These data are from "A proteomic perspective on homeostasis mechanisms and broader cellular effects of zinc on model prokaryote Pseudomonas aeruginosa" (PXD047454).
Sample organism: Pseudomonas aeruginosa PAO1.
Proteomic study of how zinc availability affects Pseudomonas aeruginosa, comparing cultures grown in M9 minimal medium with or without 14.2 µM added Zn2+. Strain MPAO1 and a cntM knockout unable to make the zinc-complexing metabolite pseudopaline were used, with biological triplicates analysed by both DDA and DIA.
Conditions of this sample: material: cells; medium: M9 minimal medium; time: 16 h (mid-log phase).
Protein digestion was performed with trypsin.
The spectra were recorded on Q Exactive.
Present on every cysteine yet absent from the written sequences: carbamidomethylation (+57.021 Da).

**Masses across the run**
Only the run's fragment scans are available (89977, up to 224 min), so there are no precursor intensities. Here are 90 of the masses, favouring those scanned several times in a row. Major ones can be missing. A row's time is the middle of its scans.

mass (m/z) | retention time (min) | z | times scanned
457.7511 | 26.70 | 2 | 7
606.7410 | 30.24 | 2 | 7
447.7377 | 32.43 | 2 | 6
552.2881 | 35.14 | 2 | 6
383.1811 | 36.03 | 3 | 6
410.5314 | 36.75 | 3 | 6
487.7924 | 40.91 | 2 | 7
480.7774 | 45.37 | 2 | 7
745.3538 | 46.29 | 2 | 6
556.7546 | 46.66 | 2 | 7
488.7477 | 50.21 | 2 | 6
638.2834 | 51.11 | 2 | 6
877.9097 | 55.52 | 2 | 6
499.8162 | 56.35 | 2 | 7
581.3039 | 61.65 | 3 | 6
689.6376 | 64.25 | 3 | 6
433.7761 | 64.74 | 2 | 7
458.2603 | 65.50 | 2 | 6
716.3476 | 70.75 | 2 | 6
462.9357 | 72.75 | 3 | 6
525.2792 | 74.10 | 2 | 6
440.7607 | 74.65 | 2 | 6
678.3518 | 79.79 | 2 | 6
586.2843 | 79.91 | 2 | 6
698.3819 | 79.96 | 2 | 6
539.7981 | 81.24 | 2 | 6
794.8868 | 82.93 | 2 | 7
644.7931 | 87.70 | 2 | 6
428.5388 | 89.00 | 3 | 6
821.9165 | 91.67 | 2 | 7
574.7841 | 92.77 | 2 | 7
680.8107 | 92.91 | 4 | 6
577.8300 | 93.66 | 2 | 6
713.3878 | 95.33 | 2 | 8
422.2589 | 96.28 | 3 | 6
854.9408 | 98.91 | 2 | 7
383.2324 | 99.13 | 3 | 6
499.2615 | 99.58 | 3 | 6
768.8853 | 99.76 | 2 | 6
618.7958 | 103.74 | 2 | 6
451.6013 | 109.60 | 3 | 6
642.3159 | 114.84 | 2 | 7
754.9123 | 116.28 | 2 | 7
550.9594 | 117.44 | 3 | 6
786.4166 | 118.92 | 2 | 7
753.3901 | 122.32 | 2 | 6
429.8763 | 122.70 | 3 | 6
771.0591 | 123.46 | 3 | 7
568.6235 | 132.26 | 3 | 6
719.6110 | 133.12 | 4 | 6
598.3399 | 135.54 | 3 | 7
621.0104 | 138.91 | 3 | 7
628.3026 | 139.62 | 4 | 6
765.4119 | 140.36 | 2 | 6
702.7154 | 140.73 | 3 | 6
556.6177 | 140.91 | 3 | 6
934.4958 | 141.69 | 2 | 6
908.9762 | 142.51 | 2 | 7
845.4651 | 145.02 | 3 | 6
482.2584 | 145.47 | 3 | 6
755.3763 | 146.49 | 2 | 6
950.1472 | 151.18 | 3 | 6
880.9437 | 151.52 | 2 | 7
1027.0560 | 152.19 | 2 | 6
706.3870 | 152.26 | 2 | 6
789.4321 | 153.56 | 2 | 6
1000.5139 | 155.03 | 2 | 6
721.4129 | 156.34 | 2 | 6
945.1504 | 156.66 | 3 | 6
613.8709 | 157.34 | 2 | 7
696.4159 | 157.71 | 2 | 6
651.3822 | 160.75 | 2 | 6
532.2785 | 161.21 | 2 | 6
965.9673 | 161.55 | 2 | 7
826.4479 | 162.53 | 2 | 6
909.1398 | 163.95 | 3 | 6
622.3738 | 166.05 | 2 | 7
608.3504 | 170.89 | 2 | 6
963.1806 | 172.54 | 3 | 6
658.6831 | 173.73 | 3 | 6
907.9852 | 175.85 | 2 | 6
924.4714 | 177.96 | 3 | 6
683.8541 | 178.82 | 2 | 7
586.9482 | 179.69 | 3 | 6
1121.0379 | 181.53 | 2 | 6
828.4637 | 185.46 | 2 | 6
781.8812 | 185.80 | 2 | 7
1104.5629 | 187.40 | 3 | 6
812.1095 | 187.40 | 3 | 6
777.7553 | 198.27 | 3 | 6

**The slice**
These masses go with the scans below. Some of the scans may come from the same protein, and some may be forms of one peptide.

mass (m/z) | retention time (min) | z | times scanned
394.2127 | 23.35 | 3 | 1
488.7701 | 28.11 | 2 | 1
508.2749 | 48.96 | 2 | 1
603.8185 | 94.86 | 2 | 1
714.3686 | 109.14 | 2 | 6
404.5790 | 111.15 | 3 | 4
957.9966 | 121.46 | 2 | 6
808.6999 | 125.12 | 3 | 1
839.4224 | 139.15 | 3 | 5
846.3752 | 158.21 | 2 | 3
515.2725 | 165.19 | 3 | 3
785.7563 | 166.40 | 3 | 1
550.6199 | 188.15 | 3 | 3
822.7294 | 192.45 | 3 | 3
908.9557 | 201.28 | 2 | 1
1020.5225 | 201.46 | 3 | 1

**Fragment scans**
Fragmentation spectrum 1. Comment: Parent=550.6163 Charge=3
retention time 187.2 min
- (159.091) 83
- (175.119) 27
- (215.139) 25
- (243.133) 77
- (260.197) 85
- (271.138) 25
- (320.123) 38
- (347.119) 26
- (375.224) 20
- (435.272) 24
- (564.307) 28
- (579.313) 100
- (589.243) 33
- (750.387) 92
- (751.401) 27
Ion assignments:
260.20: y2+
375.22: y3+
579.31: y5+
243.13: b2+
589.24: b4+
215.14: a2+
320.12: int. GFD
347.12: int. WC
159.09: imm W
Ranked matches:
1. IEWCLQQLGFDLK, 90%

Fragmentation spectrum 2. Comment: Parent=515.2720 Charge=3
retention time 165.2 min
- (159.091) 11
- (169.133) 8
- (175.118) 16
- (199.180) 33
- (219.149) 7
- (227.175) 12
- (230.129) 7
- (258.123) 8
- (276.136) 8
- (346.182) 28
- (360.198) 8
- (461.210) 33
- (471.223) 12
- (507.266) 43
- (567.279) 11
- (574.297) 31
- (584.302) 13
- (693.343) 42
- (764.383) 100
Ion assignments:
175.12: y1+
360.20: y3+
507.27: y4+
693.34: y5+
764.38: y6+
227.18: b2+
584.30: b6+
567.28: b6-NH3+
199.18: a2+
230.13: int. AW-CO
258.12: int. AW
276.14: int. FQ
159.09: imm W
Ranked matches:
1. ILADGNPVAWFQGR, 99%

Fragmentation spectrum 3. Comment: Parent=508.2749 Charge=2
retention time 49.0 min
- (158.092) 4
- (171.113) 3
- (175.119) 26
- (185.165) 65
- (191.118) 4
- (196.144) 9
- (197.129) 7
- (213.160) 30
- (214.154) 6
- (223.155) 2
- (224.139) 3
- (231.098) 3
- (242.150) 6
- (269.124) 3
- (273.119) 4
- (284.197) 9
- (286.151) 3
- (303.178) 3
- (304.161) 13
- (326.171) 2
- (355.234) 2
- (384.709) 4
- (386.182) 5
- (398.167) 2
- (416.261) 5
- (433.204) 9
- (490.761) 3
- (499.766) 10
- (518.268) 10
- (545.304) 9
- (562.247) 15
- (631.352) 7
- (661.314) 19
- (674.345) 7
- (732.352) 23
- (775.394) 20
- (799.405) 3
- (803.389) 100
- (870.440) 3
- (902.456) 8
Ion assignments:
175.12: y1+
304.16: y2+
433.20: y3+
562.25: y4+
661.31: y5+
732.35: y6+
803.39: y7+
902.46: y8+
213.16: b2+
284.20: b3+
355.23: b4+
158.09: y1-NH3+
286.15: y2-H2O+
185.17: a2+
499.77: p-NH3++
171.11: int. VA
242.15: int. VAA
Ranked matches:
1. LVAAVEEER, 99%

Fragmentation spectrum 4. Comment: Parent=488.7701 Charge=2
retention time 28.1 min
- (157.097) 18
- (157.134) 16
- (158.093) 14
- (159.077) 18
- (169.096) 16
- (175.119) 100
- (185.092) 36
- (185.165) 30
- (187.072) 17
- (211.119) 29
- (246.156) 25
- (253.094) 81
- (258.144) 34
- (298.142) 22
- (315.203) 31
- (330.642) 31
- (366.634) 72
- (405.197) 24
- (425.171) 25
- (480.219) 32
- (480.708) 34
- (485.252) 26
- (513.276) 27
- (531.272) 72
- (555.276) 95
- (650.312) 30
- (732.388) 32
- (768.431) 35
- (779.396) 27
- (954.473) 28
Ion assignments: none
Ranked matches: unknown

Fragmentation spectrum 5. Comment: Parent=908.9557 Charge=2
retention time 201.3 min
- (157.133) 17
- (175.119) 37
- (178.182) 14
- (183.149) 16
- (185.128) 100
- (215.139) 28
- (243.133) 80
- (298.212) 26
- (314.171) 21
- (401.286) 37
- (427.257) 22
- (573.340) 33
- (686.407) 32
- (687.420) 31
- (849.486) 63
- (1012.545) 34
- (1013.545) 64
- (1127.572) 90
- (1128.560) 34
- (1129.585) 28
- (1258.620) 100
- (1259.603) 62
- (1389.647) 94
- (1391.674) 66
Ion assignments:
175.12: y1+
401.29: y3+
573.34: y5+
686.41: y6+
849.49: y7+
1012.55: y8+
1127.57: y9+
1258.62: y10+
1389.65: y11+
185.13: b2+
298.21: b3+
427.26: b4+
157.13: a2+
215.14: int. LE-CO
243.13: int. LE
314.17: int. ALE
1013.55: y8+ isotope
Ranked matches:
1. LALEMMDYYLGDIIR with an M+1 precursor, 99%

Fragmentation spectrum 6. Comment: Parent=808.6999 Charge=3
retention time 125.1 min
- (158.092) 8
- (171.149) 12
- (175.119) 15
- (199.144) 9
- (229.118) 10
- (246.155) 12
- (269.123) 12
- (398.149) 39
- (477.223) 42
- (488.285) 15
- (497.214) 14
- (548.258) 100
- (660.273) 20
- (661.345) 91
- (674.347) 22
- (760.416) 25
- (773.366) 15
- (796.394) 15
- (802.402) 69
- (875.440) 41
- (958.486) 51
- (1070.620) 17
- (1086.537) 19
Ion assignments:
175.12: y1+
246.16: y2+
477.22: y4+
548.26: y5+
661.35: y6+
760.42: y7+
875.44: y8+
398.15: b3+
497.21: b4+
660.27: b5+
773.37: b6+
158.09: y1-NH3+
Ranked matches:
1. MEHVYLGPEYSNEDVIAACAR, 99%

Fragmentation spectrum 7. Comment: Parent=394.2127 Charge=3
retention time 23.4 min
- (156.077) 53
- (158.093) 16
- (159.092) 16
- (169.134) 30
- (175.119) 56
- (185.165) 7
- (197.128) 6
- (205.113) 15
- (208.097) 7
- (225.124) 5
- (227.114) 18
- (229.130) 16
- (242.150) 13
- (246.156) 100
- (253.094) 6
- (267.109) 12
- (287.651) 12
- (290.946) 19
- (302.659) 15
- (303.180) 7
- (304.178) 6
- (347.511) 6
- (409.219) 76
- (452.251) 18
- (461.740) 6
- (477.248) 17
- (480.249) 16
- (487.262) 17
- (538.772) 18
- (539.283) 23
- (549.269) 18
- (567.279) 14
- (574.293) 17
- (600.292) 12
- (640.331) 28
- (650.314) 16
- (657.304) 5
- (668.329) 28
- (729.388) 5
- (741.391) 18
Ion assignments:
156.08: y1+
227.11: y2+
477.25: y4+
242.15: b2+
225.12: b2-NH3+
Ranked matches:
1. IQPVEHHLAH, 70%
2. something else, 30%

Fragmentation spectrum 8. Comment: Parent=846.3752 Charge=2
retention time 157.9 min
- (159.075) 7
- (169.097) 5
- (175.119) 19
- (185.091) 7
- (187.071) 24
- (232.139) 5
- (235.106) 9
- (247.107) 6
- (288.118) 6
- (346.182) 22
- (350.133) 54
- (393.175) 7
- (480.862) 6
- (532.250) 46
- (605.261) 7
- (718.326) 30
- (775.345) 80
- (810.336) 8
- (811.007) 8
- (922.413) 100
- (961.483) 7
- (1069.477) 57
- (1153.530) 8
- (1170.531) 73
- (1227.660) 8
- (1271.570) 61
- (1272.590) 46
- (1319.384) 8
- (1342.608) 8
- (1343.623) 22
Ion assignments:
175.12: y1+
232.14: y2+
346.18: y3+
532.25: y5+
718.33: y6+
775.35: y7+
922.41: y8+
1069.48: y9+
1170.53: y10+
1271.57: y11+
1342.61: y12+
187.07: b2+
350.13: b3+
605.26: b6-H2O+
159.08: a2+
235.11: int. YA
Ranked matches:
1. GEYATTFFGWGENGR, 99%

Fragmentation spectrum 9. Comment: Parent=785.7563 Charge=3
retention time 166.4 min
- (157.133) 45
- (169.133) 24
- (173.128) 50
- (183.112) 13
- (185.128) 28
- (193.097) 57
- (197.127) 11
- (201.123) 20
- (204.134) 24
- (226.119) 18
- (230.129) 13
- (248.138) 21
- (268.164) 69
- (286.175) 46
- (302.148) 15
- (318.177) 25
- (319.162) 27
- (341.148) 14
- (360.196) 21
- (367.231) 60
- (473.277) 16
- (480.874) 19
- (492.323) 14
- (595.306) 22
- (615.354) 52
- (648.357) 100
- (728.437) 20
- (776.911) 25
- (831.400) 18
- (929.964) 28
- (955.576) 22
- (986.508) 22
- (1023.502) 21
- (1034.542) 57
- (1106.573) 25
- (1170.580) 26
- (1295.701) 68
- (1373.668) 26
Ion assignments:
204.13: y2+
319.16: y3+
595.31: y5+
1034.54: y10+
1373.67: y13+
185.13: b2+
286.18: b3+
268.16: b3-H2O+
367.23: b4-H2O+
157.13: a2+
Ranked matches:
1. ALTVLGLSGAVSHDPSAALYIDGK, 90%

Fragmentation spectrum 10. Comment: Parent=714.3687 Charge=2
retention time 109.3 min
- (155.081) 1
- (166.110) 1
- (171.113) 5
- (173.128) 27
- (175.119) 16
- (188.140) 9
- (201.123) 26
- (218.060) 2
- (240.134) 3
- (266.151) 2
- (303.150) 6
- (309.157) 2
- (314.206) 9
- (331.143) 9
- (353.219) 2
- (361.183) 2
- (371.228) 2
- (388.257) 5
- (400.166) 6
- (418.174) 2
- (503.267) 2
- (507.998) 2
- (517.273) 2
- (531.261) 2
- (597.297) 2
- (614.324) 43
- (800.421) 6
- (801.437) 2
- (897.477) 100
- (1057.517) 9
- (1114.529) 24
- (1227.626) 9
Ion assignments:
175.12: y1+
361.18: y3+
517.27: y5+
614.32: y6+
800.42: y8+
897.48: y9+
1057.52: y10+
1114.53: y11+
201.12: b2+
314.21: b3+
371.23: b4+
531.26: b5+
597.30: y6-NH3+
353.22: b4-H2O+
173.13: a2+
503.27: a5+
155.08: int. PG
171.11: int. LG
218.06: int. GC
331.14: int. LGC
Ranked matches:
1. SILGCPSVPGVADR, 99%

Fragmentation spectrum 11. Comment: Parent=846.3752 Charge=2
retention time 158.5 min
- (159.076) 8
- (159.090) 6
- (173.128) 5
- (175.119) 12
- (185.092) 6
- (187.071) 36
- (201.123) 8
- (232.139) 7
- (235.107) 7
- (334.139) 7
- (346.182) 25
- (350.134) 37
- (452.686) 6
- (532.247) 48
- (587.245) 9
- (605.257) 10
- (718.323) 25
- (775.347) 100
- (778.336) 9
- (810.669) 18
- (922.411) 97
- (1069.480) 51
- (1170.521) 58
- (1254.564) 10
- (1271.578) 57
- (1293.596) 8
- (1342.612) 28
The same precursor as scan 8. Shared peaks include scan 8's y5+, y6+, y7+, y8+, y9+, y10+, y11+ and y12+.
Ion assignments:
175.12: y1+
232.14: y2+
346.18: y3+
532.25: y5+
718.32: y6+
775.35: y7+
922.41: y8+
1069.48: y9+
1170.52: y10+
1271.58: y11+
1342.61: y12+
187.07: b2+
350.13: b3+
605.26: b6-H2O+
159.08: a2+
235.11: int. YA
159.09: imm W
Ranked matches:
1. GEYATTFFGWGENGR, 99%

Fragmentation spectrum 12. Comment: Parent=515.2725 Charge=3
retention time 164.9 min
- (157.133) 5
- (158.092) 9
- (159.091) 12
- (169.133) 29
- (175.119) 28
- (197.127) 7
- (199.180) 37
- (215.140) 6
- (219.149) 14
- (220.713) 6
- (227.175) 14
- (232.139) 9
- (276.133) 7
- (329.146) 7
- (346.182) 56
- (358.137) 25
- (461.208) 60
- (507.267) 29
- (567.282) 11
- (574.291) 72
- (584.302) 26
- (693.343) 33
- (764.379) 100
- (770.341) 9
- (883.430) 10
Same precursor as scan 2 and at about the same time. Shared peaks include that scan's b2+, b6+, y1+, y4+, y5+ and y6+.
Ion assignments:
175.12: y1+
232.14: y2+
507.27: y4+
693.34: y5+
764.38: y6+
227.18: b2+
584.30: b6+
158.09: y1-NH3+
199.18: a2+
169.13: int. PV-CO
197.13: int. PV
276.13: int. FQ
358.14: int. ADGN
159.09: imm W
Ranked matches:
1. ILADGNPVAWFQGR, 99%

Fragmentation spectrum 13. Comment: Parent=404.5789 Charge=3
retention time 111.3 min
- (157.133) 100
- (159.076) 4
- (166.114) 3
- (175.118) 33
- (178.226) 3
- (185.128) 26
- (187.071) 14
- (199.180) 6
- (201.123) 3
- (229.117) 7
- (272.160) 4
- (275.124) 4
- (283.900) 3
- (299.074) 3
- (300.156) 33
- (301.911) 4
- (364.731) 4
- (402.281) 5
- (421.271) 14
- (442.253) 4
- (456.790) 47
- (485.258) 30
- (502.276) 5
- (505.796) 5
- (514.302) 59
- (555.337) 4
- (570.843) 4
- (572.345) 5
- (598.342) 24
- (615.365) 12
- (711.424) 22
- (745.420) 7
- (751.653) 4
Ion assignments:
175.12: y1+
166.11: y2++
502.28: y4+
615.37: y5+
364.73: y6++
421.27: y7++
456.79: y8++
514.30: y9++
570.84: y10++
185.13: b2+
300.16: b3+
485.26: y4-NH3+
598.34: y5-NH3+
711.42: y6-NH3+
505.80: y9-NH3++
157.13: a2+
272.16: a3+
159.08: int. DA-CO
187.07: int. DA
201.12: int. LD-CO
229.12: int. LD
Ranked matches:
1. ALDAILLGNRR, 99%

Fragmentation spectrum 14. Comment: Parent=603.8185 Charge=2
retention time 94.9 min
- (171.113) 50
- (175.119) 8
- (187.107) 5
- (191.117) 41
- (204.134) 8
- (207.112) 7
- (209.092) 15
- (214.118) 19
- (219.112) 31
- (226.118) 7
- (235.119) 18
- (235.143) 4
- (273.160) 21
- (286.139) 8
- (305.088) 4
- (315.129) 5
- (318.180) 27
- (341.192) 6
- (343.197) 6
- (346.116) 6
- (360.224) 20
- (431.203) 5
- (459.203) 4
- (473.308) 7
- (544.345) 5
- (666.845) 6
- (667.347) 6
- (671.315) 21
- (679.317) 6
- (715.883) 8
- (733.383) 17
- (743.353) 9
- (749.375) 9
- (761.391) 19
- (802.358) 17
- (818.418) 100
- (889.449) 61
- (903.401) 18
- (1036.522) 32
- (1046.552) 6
Ion assignments:
360.22: y3+
473.31: y4+
544.35: y5+
761.39: y7+
818.42: y8+
889.45: y9+
1036.52: y10+
171.11: b2+
318.18: b3+
343.20: y3-NH3+
191.12: int. AF-CO
214.12: int. NV
219.11: int. AF
346.12: int. AGGC
459.20: int. CALN
Ranked matches:
1. VAFAGGCALNVK, 99%

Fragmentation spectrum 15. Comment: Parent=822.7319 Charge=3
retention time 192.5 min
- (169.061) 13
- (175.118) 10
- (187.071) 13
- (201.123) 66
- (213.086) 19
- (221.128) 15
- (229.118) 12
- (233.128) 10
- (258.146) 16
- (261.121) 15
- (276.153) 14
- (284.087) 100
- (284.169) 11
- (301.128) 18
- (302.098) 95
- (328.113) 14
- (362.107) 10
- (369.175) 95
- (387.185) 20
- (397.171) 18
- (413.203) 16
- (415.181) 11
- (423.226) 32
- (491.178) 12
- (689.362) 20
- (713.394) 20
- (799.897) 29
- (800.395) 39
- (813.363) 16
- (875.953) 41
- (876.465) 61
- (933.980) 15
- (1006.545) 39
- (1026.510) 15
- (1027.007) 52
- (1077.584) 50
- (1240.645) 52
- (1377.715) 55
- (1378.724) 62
Ion assignments:
276.15: y2+
423.23: y3+
1006.55: y9+
1077.58: y10+
1240.65: y11+
1377.72: y12+
689.36: y12++
875.95: y15++
1026.51: y18++
187.07: b2+
302.10: b3+
415.18: b4+
258.15: y2-H2O+
169.06: b2-H2O+
284.09: b3-H2O+
397.17: b4-H2O+
387.19: a4+
201.12: int. SI
213.09: int. DP
229.12: int. DI
233.13: int. PY-CO
261.12: int. PY
301.13: int. HY
328.11: int. DDP
491.18: int. DDPY
1378.72: y12+ isotope
Ranked matches:
1. EGDIADDPYIHYAASIQALFEK, 90%

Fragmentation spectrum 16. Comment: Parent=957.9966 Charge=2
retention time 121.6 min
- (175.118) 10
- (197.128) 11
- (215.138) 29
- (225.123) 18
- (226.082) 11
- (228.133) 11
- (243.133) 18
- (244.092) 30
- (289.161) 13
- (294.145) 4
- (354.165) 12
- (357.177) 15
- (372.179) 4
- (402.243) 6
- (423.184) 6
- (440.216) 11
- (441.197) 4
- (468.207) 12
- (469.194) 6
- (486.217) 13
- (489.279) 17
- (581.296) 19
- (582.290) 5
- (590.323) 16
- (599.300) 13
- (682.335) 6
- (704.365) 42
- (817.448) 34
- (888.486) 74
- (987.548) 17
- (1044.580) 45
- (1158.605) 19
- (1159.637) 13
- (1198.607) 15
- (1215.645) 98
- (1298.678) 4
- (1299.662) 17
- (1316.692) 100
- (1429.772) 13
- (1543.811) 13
Ion assignments:
175.12: y1+
289.16: y2+
402.24: y3+
489.28: y4+
590.32: y5+
704.37: y6+
817.45: y7+
888.49: y8+
987.55: y9+
1044.58: y10+
1215.65: y12+
1316.69: y13+
1429.77: y14+
1543.81: y15+
243.13: b2+
372.18: b3+
486.22: b4+
599.30: b5+
1198.61: y12-NH3+
1298.68: y13-H2O+
1299.66: y13-NH3+
225.12: b2-H2O+
354.17: b3-H2O+
468.21: b4-H2O+
469.19: b4-NH3+
581.30: b5-H2O+
682.34: b6-H2O+
215.14: a2+
226.08: int. EN-H2O
228.13: int. NL
244.09: int. EN
357.18: int. LEN
Ranked matches:
1. ELENLTGNGVALNTSLNR, 99%

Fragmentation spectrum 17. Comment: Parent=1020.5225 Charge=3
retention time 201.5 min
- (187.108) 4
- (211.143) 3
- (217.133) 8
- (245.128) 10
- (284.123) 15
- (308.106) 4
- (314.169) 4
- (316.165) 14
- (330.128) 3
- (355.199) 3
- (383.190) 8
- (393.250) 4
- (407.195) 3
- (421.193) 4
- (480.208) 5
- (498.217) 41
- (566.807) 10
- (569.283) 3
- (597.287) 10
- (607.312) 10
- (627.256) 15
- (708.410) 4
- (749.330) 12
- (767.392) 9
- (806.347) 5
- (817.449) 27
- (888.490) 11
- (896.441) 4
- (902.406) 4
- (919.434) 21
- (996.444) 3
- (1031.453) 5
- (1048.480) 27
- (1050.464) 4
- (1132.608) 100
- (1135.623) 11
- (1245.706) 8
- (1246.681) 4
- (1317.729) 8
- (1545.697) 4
Ion assignments:
407.20: y3+
607.31: y5+
817.45: y7+
888.49: y8+
1132.61: y10+
566.81: y10++
1245.71: y11+
708.41: y13++
308.11: b2+
421.19: b3+
749.33: b6+
806.35: b7+
919.43: b8+
1048.48: b9+
1545.70: b14+
902.41: b8-NH3+
1031.45: b9-NH3+
211.14: int. IP
217.13: int. PF-CO
245.13: int. PF
284.12: int. PAD
314.17: int. VDV
316.17: int. PFA
330.13: int. DVD
383.19: int. PADV
498.22: int. PADVD
597.29: int. PADVDV
Ranked matches:
1. FCLEQAGIEPADVDVVAIPFAPISIMEK, 99%

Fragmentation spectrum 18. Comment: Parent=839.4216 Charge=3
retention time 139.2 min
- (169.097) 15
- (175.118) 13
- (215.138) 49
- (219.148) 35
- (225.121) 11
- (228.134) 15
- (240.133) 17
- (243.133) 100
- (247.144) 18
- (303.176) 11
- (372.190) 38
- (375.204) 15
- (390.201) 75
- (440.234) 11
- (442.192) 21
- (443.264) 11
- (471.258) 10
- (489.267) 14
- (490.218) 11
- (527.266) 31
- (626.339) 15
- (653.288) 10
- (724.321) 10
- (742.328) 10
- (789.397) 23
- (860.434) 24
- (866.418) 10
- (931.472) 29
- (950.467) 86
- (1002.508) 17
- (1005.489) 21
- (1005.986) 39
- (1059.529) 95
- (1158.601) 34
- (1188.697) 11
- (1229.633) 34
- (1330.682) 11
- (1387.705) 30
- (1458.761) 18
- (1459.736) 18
Ion assignments:
175.12: y1+
303.18: y2+
440.23: y3+
527.27: y4+
626.34: y5+
789.40: y6+
860.43: y7+
931.47: y8+
1002.51: y9+
1059.53: y10+
1158.60: y11+
1229.63: y12+
1330.68: y13+
1387.71: y14+
866.42: y18++
950.47: y20++
243.13: b2+
390.20: b3+
489.27: b4+
1005.49: y21-H2O++
1005.99: y21-NH3++
225.12: b2-H2O+
372.19: b3-H2O+
471.26: b4-H2O+
215.14: a2+
169.10: int. PA
219.15: int. FV-CO
228.13: int. VQ
240.13: int. PAA
247.14: int. FV
375.20: int. FVQ
442.19: int. PAASD
Ranked matches:
1. ELFVQPAASDAGTAVGAAAYVSHQR, 99%

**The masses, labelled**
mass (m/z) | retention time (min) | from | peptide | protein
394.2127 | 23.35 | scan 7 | IQPVEHHLAH (uncertain) | Probable carbamoyl transferase (Q9HUG0), if the peptide is right
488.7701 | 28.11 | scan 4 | unlabelled | -
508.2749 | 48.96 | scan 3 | LVAAVEEER | Probable carbamoyl transferase (Q9HUG0)
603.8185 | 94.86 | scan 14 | VAFAGGCALNVK | Probable carbamoyl transferase (Q9HUG0)
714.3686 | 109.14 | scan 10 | SILGCPSVPGVADR | Probable carbamoyl transferase (Q9HUG0)
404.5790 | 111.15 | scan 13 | ALDAILLGNRR | Probable carbamoyl transferase (Q9HUG0)
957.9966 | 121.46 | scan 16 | ELENLTGNGVALNTSLNR | Probable carbamoyl transferase (Q9HUG0)
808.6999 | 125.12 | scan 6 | MEHVYLGPEYSNEDVIAACAR | Probable carbamoyl transferase (Q9HUG0)
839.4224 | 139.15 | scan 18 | ELFVQPAASDAGTAVGAAAYVSHQR | Probable carbamoyl transferase (Q9HUG0)
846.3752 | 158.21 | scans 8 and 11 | GEYATTFFGWGENGR | Probable carbamoyl transferase (Q9HUG0)
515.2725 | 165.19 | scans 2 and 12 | ILADGNPVAWFQGR | Probable carbamoyl transferase (Q9HUG0)
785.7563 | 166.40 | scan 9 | ALTVLGLSGAVSHDPSAALYIDGK | Probable carbamoyl transferase (Q9HUG0)
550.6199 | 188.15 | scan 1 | IEWCLQQLGFDLK | Probable carbamoyl transferase (Q9HUG0)
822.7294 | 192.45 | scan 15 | EGDIADDPYIHYAASIQALFEK | Probable carbamoyl transferase (Q9HUG0)
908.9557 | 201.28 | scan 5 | LALEMMDYYLGDIIR with an M+1 precursor | Probable carbamoyl transferase (Q9HUG0)
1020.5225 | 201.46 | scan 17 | FCLEQAGIEPADVDVVAIPFAPISIMEK | Probable carbamoyl transferase (Q9HUG0)

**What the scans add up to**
- Scans 1, 2, 3, 5, 6, 8, 9, 10, 11, 12, 13, 14, 15, 16, 17 and 18: 14 peptides of Probable carbamoyl transferase (PA5005, Q9HUG0). These scans cover residues 2-34, 52-79, 95-105, 113-125, 161-175, 272-308, 313-324, 337-361, 368-388, 408-421, 433-446 and 525-542 of its 585 residues. Scan 7 may belong here too.